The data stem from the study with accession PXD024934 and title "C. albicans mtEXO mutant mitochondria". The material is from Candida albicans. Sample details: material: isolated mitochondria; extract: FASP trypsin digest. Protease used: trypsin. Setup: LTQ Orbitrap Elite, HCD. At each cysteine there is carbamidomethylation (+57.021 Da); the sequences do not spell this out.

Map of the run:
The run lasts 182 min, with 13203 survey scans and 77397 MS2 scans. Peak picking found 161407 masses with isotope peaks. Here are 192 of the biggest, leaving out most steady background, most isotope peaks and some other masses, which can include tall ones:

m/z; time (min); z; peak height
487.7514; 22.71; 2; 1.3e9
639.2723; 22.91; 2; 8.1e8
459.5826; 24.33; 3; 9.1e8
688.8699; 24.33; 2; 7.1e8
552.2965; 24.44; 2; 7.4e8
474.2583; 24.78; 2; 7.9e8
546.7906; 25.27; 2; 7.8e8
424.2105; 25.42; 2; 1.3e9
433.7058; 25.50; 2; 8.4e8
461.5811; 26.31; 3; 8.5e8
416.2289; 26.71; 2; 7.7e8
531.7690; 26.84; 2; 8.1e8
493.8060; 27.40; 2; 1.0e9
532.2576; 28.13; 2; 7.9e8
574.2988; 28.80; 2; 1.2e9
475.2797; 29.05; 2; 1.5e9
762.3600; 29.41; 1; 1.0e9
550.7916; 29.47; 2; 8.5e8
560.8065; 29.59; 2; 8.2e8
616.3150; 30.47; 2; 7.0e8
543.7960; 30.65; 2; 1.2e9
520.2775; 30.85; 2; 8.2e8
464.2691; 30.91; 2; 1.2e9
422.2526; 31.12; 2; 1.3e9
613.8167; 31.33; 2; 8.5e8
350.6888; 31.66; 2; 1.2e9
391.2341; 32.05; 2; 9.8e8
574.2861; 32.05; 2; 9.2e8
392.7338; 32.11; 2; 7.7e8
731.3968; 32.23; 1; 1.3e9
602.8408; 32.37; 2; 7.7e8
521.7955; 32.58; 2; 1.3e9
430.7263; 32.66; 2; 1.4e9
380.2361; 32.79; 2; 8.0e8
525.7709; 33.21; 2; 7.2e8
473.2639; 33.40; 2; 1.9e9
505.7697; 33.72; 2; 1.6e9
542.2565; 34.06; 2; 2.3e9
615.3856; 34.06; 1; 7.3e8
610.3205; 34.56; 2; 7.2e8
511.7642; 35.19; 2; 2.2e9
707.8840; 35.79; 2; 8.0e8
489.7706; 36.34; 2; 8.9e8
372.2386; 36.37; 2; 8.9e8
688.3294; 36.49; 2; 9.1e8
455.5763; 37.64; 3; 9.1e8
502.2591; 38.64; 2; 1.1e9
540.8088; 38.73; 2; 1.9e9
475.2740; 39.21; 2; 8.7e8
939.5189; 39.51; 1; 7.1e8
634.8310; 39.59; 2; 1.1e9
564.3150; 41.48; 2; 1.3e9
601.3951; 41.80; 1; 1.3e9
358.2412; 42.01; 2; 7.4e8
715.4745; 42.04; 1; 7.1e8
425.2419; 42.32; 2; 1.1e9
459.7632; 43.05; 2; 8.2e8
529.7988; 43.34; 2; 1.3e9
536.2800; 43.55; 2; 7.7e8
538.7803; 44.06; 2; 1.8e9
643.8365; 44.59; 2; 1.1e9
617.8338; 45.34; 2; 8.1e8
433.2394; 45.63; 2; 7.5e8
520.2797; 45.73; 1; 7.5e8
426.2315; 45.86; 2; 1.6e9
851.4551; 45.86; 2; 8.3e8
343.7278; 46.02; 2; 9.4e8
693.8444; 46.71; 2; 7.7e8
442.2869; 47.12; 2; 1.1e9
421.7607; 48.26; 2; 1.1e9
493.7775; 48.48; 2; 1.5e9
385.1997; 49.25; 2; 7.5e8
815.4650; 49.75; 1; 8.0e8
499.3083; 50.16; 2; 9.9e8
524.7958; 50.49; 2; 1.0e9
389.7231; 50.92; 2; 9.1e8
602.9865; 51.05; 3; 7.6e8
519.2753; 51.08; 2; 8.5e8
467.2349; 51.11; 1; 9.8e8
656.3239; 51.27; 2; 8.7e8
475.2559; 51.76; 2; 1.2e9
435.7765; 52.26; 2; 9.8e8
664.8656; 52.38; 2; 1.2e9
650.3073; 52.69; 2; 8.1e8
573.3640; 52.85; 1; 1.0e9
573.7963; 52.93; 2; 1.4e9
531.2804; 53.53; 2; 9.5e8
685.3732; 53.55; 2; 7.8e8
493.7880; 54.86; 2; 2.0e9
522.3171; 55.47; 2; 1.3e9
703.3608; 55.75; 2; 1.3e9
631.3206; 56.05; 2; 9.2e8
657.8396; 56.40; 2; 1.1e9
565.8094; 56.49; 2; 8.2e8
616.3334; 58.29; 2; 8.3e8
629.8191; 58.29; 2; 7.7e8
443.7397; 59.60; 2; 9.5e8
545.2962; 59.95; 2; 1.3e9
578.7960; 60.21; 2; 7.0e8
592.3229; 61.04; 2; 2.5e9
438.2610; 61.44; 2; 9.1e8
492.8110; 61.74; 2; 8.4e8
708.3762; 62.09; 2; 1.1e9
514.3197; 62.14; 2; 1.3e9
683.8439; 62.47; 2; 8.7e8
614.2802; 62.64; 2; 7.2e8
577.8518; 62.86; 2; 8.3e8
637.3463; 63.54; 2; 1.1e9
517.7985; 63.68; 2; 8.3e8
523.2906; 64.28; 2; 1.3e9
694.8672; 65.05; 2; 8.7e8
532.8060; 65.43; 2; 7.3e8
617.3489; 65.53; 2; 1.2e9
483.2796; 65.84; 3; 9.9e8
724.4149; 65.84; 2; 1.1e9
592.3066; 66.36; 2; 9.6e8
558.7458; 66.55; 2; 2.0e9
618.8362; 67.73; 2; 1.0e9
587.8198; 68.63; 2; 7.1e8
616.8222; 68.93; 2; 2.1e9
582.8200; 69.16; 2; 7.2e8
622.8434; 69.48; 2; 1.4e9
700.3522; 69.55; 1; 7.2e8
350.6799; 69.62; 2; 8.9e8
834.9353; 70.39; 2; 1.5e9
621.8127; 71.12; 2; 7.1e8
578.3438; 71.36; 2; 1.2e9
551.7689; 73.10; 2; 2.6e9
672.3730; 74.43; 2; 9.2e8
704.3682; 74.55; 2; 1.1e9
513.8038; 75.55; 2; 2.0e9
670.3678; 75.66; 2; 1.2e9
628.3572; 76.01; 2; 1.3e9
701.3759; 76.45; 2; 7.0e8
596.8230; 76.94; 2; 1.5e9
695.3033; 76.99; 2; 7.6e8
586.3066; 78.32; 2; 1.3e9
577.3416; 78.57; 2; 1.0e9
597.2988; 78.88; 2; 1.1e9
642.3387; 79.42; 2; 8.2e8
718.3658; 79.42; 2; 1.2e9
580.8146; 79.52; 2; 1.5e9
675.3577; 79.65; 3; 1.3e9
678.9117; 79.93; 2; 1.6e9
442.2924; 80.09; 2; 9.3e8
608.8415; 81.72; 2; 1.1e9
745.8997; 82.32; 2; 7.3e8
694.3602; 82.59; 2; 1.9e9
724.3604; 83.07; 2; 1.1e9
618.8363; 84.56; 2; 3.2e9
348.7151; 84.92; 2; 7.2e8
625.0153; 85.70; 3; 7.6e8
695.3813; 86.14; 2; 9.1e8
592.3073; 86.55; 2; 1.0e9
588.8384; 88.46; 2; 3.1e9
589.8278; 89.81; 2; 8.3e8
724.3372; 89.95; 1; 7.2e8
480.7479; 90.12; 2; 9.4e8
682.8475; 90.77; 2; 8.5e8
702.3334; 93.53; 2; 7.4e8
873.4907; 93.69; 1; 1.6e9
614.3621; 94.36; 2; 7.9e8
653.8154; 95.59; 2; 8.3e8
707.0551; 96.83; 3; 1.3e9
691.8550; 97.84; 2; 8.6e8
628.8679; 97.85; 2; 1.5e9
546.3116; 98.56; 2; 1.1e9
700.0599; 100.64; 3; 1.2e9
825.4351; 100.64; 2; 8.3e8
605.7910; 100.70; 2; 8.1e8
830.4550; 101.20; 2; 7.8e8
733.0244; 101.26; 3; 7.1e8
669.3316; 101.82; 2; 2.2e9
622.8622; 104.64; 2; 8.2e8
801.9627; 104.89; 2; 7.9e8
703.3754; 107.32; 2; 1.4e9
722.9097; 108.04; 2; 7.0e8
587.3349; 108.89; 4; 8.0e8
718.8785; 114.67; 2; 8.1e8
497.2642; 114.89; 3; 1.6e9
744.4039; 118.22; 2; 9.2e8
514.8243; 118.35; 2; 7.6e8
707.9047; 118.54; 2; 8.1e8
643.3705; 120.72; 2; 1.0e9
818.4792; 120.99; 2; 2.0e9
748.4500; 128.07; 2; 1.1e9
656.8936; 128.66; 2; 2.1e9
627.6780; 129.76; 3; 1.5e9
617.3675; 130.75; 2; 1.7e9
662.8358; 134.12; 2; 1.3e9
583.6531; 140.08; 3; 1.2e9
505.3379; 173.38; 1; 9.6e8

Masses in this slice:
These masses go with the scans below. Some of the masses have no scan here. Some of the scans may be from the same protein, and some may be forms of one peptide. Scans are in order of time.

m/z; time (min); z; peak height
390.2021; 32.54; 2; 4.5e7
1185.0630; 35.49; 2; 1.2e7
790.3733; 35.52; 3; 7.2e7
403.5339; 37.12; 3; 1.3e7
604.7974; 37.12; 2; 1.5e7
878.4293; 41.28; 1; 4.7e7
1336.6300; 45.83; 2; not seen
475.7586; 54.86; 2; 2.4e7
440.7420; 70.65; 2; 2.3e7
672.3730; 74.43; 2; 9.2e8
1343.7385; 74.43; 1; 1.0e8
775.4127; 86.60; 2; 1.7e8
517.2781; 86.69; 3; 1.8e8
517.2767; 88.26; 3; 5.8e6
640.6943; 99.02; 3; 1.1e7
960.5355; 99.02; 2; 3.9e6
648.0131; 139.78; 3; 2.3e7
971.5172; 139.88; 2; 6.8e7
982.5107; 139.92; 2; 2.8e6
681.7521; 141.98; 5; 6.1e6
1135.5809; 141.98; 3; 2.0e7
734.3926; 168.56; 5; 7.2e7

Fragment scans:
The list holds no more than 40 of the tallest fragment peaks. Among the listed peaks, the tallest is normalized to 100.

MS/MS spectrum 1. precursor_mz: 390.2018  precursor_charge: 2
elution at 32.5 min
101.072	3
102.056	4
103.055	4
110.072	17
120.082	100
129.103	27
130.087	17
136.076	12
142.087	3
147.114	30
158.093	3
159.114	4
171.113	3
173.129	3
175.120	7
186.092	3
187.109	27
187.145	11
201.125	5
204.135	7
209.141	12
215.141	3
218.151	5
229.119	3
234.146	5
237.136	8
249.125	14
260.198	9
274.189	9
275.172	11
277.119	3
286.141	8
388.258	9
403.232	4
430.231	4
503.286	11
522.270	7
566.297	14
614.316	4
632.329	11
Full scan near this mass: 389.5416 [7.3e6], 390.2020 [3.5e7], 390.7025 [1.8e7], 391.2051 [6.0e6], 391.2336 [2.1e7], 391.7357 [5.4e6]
Fragment assignments: {"147.114": "y1", "218.151": "y2", "275.172": "y3", "388.258": "y4", "503.286": "y5", "632.329": "y6", "277.119": "b2", "129.103": "y1-H2O", "130.087": "y1-NH3", "201.125": "y2-NH3", "614.316": "y6-H2O", "249.125": "a2", "171.113": "int LG", "229.119": "int DL", "286.141": "int DLG", "102.056": "immonium E", "120.082": "immonium F"}
Potential peptides:
1. FEDLGAK (very high, 99%)
From: Heat shock protein 60, mitochondrial (HSP60, O74261)

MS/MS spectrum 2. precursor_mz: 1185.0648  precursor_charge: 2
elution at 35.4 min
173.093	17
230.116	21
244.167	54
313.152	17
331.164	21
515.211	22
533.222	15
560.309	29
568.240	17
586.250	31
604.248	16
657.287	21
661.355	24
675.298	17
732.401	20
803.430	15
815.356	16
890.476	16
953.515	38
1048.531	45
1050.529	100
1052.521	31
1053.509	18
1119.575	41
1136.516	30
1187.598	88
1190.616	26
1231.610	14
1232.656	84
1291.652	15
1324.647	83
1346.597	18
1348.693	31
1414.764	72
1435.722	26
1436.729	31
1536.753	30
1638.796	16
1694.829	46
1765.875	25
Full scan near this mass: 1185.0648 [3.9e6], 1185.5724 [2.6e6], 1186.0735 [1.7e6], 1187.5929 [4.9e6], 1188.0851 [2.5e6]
Fragment assignments: {"244.167": "y2", "560.309": "y6", "661.355": "y7", "732.401": "y8", "803.430": "y9", "890.476": "y10", "1048.531": "y12", "1119.575": "y13", "1190.616": "y14", "1291.652": "y15", "1348.693": "y16", "1435.722": "y17", "1536.753": "y18", "1694.829": "y20", "1765.875": "y21", "230.116": "b3", "331.164": "b4", "533.222": "b6", "675.298": "b8", "313.152": "b4-H2O", "515.211": "b6-H2O", "586.250": "b7-H2O", "657.287": "b8-H2O", "815.356": "b10-H2O", "173.093": "int AT", "1436.729": "y17 iso1"}
Potential peptides:
1. SAATSDAAGTTSGTAAGTSAATGTSAPK (very high, 99%)
From: a variant or close relative of NAD(P)H quinone oxidoreductase YCP4 (YCP4, A0A1D8PT03)

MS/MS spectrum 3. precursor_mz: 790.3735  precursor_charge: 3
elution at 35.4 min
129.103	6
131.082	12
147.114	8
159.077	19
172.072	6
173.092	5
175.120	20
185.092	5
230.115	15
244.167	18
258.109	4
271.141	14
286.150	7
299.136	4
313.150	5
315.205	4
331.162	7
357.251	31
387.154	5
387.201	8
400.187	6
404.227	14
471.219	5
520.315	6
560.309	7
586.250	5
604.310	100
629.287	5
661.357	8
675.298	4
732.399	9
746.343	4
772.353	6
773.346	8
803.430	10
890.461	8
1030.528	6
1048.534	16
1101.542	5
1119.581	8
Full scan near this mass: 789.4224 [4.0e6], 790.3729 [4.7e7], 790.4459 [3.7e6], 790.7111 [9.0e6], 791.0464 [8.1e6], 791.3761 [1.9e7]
Same neutral mass as scan 2, in a different charge state and at about the same time. Shared peaks include scan 2's y2, y6, y7, y8, y9, y10, y12 and y13.
Fragment assignments: {"147.114": "y1", "244.167": "y2", "315.205": "y3", "560.309": "y6", "661.357": "y7", "732.399": "y8", "803.430": "y9", "890.461": "y10", "1048.534": "y12", "1119.581": "y13", "159.077": "b2", "230.115": "b3", "331.162": "b4", "675.298": "b8", "129.103": "y1-H2O", "1030.528": "y12-H2O", "313.150": "b4-H2O", "400.187": "b5-H2O", "586.250": "b7-H2O", "131.082": "a2", "173.092": "int AT", "258.109": "int DAA"}
Potential peptides:
1. SAATSDAAGTTSGTAAGTSAATGTSAPK (high, 90%)
From: a variant or close relative of NAD(P)H quinone oxidoreductase YCP4 (YCP4, A0A1D8PT03)

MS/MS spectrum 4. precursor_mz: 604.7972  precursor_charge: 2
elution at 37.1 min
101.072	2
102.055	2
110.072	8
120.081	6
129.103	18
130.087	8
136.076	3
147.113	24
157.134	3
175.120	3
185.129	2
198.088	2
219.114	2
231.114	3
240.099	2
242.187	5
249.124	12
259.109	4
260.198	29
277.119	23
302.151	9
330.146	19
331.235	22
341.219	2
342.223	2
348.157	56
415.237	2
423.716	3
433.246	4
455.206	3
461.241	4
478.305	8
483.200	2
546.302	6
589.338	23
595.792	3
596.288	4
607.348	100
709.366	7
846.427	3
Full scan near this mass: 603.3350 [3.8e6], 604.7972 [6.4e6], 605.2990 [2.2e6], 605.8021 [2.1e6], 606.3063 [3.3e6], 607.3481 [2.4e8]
Fragment assignments: {"175.120": "y1", "546.302": "y5", "709.366": "y6", "846.427": "y7", "423.716": "y7^2+", "198.088": "b2-H2O", "483.200": "b4-NH3", "101.072": "a1", "595.792": "p-H2O^2+", "596.288": "p-NH3^2+", "110.072": "immonium H", "120.081": "immonium F", "136.076": "immonium Y"}
Potential peptides:
1. QSFHYGSLNR (high, 90%)
From: Signal peptidase subunit 3 (SPC3, Q5AL47)

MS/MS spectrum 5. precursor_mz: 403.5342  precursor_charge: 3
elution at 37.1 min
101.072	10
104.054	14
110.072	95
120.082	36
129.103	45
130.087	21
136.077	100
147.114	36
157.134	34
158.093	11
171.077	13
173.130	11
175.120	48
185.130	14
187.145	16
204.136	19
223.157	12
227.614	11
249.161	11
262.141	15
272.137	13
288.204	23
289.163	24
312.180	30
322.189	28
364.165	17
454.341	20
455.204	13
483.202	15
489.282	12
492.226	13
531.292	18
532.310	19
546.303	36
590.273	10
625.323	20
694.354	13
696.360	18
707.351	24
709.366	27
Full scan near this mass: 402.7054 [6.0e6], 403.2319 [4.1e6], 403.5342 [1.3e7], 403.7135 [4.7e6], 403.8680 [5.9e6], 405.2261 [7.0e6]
The same neutral mass as scan 4, in a different charge state and at about the same time. Shared peaks include scan 4's y1, y5 and y6.
Fragment assignments: {"175.120": "y1", "289.163": "y2", "489.282": "y4", "546.303": "y5", "709.366": "y6", "158.093": "y1-NH3", "272.137": "y2-NH3", "483.202": "b4-NH3", "101.072": "a1", "110.072": "immonium H", "120.082": "immonium F", "136.077": "immonium Y"}
Potential peptides:
1. QSFHYGSLNR (very high, 99%)
From: Signal peptidase subunit 3 (SPC3, Q5AL47)

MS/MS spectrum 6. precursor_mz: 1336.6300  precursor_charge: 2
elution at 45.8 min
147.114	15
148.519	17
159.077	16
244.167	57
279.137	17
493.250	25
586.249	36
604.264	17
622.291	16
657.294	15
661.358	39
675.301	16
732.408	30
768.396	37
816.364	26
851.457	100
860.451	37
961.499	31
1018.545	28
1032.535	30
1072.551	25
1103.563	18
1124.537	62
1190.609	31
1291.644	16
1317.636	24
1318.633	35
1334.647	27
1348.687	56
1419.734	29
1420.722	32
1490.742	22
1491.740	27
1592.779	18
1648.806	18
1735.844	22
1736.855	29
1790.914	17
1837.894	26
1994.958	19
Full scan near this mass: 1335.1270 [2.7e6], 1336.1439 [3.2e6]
Fragment assignments: {"147.114": "y1", "244.167": "y2", "661.358": "y7", "860.451": "y10", "961.499": "y11", "1032.535": "y12", "1103.563": "y13", "1190.609": "y14", "1291.644": "y15", "1348.687": "y16", "1419.734": "y17", "1490.742": "y18", "1648.806": "y20", "1735.844": "y21", "1994.958": "y24", "159.077": "b2", "604.264": "b7", "675.301": "b8", "586.249": "b7-H2O", "657.294": "b8-H2O", "1491.740": "y18 iso1", "1736.855": "y21 iso1"}
Potential peptides:
1. SAATSDAAGTTSGTAAGTSAATGAATGTSAPK selected as M+3 (high, 90%)
From: NAD(P)H quinone oxidoreductase YCP4 (YCP4, A0A1D8PT03)

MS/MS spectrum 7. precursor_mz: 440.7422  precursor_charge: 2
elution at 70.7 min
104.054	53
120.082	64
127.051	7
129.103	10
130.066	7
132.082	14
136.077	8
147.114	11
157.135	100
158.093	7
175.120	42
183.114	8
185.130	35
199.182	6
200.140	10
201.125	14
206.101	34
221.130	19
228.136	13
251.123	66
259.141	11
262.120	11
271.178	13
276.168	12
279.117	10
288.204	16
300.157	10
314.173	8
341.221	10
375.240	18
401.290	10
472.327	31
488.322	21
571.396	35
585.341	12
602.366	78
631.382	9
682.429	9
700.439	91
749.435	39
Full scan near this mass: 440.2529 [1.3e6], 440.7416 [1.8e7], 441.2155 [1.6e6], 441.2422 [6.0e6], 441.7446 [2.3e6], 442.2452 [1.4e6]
Fragment assignments: {"175.120": "y1", "276.168": "y2", "375.240": "y3", "488.322": "y4", "602.366": "y5", "749.435": "y6", "279.117": "b2", "158.093": "y1-NH3", "259.141": "y2-NH3", "585.341": "y5-NH3", "251.123": "a2", "183.114": "int VT-H2O", "200.140": "int NL-CO", "201.125": "int VT", "228.136": "int NL", "262.120": "int FN", "104.054": "immonium M", "120.082": "immonium F"}
Potential peptides:
1. MFNLVTR (very high, 99%)
From: Signal peptidase subunit 3 (SPC3, Q5AL47)

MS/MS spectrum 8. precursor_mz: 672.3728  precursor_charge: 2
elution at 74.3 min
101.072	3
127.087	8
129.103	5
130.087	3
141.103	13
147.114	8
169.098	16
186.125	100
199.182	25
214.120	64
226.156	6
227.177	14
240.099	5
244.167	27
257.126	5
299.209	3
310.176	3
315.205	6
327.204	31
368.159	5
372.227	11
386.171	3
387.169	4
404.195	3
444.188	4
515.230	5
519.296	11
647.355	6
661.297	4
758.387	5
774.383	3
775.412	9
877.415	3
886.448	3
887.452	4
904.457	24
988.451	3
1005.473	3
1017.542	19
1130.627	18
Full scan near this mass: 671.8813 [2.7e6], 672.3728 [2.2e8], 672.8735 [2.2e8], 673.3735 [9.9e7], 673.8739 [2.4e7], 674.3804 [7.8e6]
Fragment assignments: {"147.114": "y1", "244.167": "y2", "315.205": "y3", "372.227": "y4", "519.296": "y5", "647.355": "y6", "775.412": "y7", "904.457": "y8", "1017.542": "y9", "1130.627": "y10", "214.120": "b2", "327.204": "b3", "129.103": "y1-H2O", "130.087": "y1-NH3", "226.156": "y2-H2O", "758.387": "y7-NH3", "886.448": "y8-H2O", "310.176": "b3-NH3", "186.125": "a2", "299.209": "a3", "141.103": "int AP-CO", "169.098": "int AP", "199.182": "int LI-CO", "227.177": "int LI", "257.126": "int QQ", "368.159": "int EQQ-H2O", "386.171": "int EQQ", "404.195": "int QQF", "101.072": "immonium Q"}
Potential peptides:
1. NVLIEQQFGAPK (very high, 99%)
From: Heat shock protein 60, mitochondrial (HSP60, O74261)

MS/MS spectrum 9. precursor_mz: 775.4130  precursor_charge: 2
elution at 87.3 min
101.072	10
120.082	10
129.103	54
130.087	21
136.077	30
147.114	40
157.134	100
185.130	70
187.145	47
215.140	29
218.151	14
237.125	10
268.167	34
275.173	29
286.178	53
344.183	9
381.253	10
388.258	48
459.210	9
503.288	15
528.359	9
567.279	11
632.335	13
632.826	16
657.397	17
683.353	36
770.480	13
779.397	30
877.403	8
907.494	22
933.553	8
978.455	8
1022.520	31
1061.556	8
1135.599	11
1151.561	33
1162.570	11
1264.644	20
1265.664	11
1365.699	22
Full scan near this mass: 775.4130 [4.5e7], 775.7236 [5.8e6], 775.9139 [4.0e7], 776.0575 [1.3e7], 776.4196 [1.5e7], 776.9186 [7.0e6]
Relative to scan 1, the neutral mass is about 770.42 Da heavier. Shared peaks include scan 1's y1, y2, y3, y4, y5 and y6.
Fragment assignments: {"147.114": "y1", "218.151": "y2", "275.173": "y3", "388.258": "y4", "503.288": "y5", "632.335": "y6", "779.397": "y7", "907.494": "y8", "1022.520": "y9", "1151.561": "y10", "1264.644": "y11", "632.826": "y11^2+", "1365.699": "y12", "683.353": "y12^2+", "185.130": "b2", "286.178": "b3", "1162.570": "b10", "129.103": "y1-H2O", "130.087": "y1-NH3", "567.279": "y10-H2O^2+", "268.167": "b3-H2O", "381.253": "b4-H2O", "157.134": "a2", "187.145": "int IT-CO", "215.140": "int IT", "344.183": "int TLE", "459.210": "int TLED", "120.082": "immonium F"}
Potential peptides:
1. AITLEDKFEDLGAK (very high, 99%)
From: Heat shock protein 60, mitochondrial (HSP60, O74261)

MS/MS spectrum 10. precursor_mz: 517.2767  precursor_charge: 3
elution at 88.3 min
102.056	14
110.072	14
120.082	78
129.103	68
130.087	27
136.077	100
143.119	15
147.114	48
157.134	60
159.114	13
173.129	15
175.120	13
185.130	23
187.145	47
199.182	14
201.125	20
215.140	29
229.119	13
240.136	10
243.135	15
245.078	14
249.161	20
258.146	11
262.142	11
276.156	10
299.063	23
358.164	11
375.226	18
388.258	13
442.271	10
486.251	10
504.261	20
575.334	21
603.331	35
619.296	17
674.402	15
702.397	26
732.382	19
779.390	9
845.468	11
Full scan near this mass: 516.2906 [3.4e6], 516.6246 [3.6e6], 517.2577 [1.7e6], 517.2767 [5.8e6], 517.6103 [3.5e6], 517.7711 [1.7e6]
The same neutral mass as scan 9, at another charge. Shared peaks include scan 9's b2, y1, y4 and y7.
Fragment assignments: {"147.114": "y1", "388.258": "y4", "779.390": "y7", "185.130": "b2", "129.103": "y1-H2O", "130.087": "y1-NH3", "201.125": "y2-NH3", "258.146": "y3-NH3", "486.251": "y5-NH3", "243.135": "y5-H2O^2+", "157.134": "a2", "102.056": "immonium E", "120.082": "immonium F"}
Potential peptides:
1. AITLEDKFEDLGAK (high, 90%)
From: Heat shock protein 60, mitochondrial (HSP60, O74261)

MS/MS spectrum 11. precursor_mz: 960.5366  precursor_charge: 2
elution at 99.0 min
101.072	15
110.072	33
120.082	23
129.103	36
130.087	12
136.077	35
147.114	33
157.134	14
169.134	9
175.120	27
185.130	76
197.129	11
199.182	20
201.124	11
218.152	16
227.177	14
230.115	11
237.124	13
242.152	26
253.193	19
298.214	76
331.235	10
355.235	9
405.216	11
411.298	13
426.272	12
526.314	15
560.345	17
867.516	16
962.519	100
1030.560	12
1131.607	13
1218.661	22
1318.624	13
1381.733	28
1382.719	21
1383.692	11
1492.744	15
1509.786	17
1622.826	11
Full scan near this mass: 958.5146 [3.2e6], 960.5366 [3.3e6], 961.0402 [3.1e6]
Fragment assignments: {"147.114": "y1", "218.152": "y2", "331.235": "y3", "560.345": "y5", "867.516": "y8", "1030.560": "y9", "1131.607": "y10", "1218.661": "y11", "1381.733": "y12", "1509.786": "y13", "185.130": "b2", "298.214": "b3", "411.298": "b4", "129.103": "y1-H2O", "130.087": "y1-NH3", "201.124": "y2-NH3", "1492.744": "y13-NH3", "157.134": "a2", "199.182": "int II-CO", "227.177": "int II", "230.115": "int TQ", "242.152": "int IQ", "355.235": "int IIQ", "405.216": "int IQY", "426.272": "int AIIQ", "101.072": "immonium Q", "110.072": "immonium H", "136.077": "immonium Y"}
Potential peptides:
1. IAIIQYSTYGHITQLAK (very high, 99%)
From: NAD(P)H quinone oxidoreductase YCP4 (YCP4, A0A1D8PT03)

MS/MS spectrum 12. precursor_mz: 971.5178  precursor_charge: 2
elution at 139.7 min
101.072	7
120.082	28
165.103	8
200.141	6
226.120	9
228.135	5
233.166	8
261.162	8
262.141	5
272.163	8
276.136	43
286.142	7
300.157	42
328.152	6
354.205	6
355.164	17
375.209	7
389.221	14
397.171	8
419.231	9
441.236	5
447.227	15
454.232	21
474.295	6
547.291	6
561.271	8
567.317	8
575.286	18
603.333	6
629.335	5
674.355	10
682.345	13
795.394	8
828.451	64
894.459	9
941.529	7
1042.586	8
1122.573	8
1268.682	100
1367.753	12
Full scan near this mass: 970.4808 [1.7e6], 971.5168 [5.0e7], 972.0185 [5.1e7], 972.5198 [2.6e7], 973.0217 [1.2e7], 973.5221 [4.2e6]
Fragment assignments: {"262.141": "y2", "474.295": "y4", "603.333": "y5", "828.451": "y7", "941.529": "y8", "1042.586": "y9", "1268.682": "y11", "1367.753": "y12", "300.157": "b3", "447.227": "b4", "575.286": "b5", "674.355": "b6", "272.163": "a3", "419.231": "a4", "547.291": "a5", "200.141": "int QV-CO", "226.120": "int PQ", "228.135": "int QV", "233.166": "int IF-CO", "261.162": "int IF", "276.136": "int FQ", "328.152": "int PET", "355.164": "int PQE", "389.221": "int IFQ", "441.236": "int PETL", "454.232": "int QVPE", "567.317": "int PQEVL", "682.345": "int PQEVLD", "101.072": "immonium Q", "120.082": "immonium F"}
Potential peptides:
1. ADIFQVPETLPQEVLDK (very high, 99%)
From: NAD(P)H quinone oxidoreductase YCP4 (YCP4, A0A1D8PT03)

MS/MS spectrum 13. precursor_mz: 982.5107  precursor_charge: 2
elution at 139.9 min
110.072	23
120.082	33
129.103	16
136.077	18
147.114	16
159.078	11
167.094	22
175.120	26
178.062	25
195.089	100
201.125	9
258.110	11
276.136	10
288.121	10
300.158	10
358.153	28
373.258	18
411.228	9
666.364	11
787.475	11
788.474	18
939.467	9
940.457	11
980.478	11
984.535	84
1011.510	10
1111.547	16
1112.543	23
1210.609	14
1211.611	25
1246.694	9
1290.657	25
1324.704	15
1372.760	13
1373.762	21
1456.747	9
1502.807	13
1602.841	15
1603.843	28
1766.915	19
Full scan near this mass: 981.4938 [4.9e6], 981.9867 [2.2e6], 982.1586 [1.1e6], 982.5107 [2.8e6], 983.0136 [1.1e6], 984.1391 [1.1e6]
Fragment assignments: {"147.114": "y1", "1290.657": "y11", "300.158": "b3", "1211.611": "b11", "129.103": "y1-H2O", "159.078": "a2", "120.082": "immonium F"}
Potential peptides:
1. ADIFQVPETLPQEVLDK with a sodium ion in place of a proton (+21.982 Da); the site is not settled (very low, 30%)
From: NAD(P)H quinone oxidoreductase YCP4 (YCP4, A0A1D8PT03), if the peptide is right

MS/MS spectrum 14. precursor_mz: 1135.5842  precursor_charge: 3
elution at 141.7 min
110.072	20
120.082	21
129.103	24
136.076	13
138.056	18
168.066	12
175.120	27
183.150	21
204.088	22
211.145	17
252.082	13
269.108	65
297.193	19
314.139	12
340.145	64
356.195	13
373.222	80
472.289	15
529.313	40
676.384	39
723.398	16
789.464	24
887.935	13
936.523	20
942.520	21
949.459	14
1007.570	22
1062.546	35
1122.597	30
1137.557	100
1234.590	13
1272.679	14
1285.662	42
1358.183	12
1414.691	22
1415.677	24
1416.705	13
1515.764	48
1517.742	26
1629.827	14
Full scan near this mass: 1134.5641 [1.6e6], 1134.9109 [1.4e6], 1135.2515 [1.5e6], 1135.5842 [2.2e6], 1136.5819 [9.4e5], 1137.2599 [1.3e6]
Fragment assignments: {"175.120": "y1", "373.222": "y3", "472.289": "y4", "529.313": "y5", "676.384": "y6", "789.464": "y7", "936.523": "y8", "1007.570": "y9", "1122.597": "y10", "1285.662": "y11", "1414.691": "y12", "1515.764": "y13", "269.108": "b2", "340.145": "b3", "949.459": "b9", "1062.546": "b10", "1272.679": "b12", "887.935": "b17^2+", "356.195": "y3-NH3", "183.150": "int IP-CO", "211.145": "int IP", "297.193": "int PAK", "110.072": "immonium H", "120.082": "immonium F", "136.076": "immonium Y"}
Potential peptides:
1. MHAPAKPTDIPIATNDTLTEYDAFLFGVPTR selected as M+2 (high, 95%)
2. MHAPAKPTDIPIATN[Deamidated]DTLTEYDAFLFGVPTR selected as M+1 (very low, 5%)
The extra dalton could be deamidation or an isotope peak.
From: NAD(P)H quinone oxidoreductase YCP4 (YCP4, A0A1D8PT03)

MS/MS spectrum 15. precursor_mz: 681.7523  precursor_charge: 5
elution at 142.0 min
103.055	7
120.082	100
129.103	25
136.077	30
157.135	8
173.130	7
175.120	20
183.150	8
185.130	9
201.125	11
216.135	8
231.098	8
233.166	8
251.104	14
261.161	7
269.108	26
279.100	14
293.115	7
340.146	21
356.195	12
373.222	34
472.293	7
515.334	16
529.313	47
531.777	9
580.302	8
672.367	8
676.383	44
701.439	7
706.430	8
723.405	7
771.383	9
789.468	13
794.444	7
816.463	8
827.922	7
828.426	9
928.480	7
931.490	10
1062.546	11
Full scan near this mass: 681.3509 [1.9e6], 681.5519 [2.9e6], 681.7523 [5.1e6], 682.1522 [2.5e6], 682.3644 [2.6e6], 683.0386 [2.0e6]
Fragment assignments: {"175.120": "y1", "373.222": "y3", "472.293": "y4", "529.313": "y5", "676.383": "y6", "789.468": "y7", "269.108": "b2", "340.146": "b3", "1062.546": "b10", "531.777": "b10^2+", "580.302": "b11^2+", "672.367": "b13^2+", "356.195": "y3-NH3", "828.426": "b16-H2O^2+", "157.135": "int IA-CO", "185.130": "int IA", "231.098": "int TE", "233.166": "int FL-CO", "251.104": "int YD-CO", "261.161": "int FL", "279.100": "int YD", "293.115": "int EY", "120.082": "immonium F", "136.077": "immonium Y"}
Potential peptides:
1. MHAPAKPTDIPIATNDTLTEYDAFLFGVPTR selected as M+2 (high, 85%)
From: NAD(P)H quinone oxidoreductase YCP4 (YCP4, A0A1D8PT03)

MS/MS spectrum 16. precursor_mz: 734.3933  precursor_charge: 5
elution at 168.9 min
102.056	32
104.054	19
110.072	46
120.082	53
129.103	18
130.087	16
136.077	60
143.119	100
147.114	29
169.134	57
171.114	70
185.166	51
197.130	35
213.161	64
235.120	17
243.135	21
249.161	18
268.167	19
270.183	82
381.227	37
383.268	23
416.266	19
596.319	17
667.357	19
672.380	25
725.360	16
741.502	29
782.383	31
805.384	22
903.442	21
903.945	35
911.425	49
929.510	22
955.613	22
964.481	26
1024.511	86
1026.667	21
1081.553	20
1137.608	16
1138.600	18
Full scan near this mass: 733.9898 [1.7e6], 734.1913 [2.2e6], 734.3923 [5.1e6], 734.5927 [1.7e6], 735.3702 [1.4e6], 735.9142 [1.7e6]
Fragment assignments: nothing assigned
Potential peptides: unassigned

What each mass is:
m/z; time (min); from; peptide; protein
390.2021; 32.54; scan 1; FEDLGAK; HSP60
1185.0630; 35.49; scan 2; SAATSDAAGTTSGTAAGTSAATGTSAPK; a variant or close relative of YCP4
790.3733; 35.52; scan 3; SAATSDAAGTTSGTAAGTSAATGTSAPK; a variant or close relative of YCP4
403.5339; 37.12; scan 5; QSFHYGSLNR; SPC3
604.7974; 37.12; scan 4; QSFHYGSLNR; SPC3
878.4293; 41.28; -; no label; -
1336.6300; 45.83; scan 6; SAATSDAAGTTSGTAAGTSAATGAATGTSAPK selected as M+3; YCP4
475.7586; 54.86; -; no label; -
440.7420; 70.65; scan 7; MFNLVTR; SPC3
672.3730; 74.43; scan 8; NVLIEQQFGAPK; HSP60
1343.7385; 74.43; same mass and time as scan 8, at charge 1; NVLIEQQFGAPK; HSP60
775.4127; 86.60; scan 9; AITLEDKFEDLGAK; HSP60
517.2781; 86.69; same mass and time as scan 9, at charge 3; AITLEDKFEDLGAK; HSP60
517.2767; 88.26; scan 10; AITLEDKFEDLGAK; HSP60
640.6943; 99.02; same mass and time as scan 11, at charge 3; IAIIQYSTYGHITQLAK; YCP4
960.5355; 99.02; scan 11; IAIIQYSTYGHITQLAK; YCP4
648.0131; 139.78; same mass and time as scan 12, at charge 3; ADIFQVPETLPQEVLDK; YCP4
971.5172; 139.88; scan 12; ADIFQVPETLPQEVLDK; YCP4
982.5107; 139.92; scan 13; ADIFQVPETLPQEVLDK, carrying a sodium ion in place of a proton (+21.982 Da) at an undetermined site (only a guess); YCP4, if the peptide is right
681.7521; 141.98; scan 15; MHAPAKPTDIPIATNDTLTEYDAFLFGVPTR selected as M+2; YCP4
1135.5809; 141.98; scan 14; MHAPAKPTDIPIATNDTLTEYDAFLFGVPTR selected as M+2; YCP4
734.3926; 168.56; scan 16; no label; -

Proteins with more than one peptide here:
- Scans 1, 8, 9 and 10: 3 peptides of Heat shock protein 60, mitochondrial (HSP60, O74261). These scans cover residues 53-64 and 75-88 of its 566 residues.
- Scans 2, 3, 6, 11, 12, 14 and 15: 5 peptides of NAD(P)H quinone oxidoreductase YCP4 (YCP4, A0A1D8PT03) or of its close relatives. Scan 13 may belong here too.
- Scans 4, 5 and 7: 2 peptides of Signal peptidase subunit 3 (SPC3, Q5AL47). These scans cover residues 1-7 and 58-67 of its 192 residues.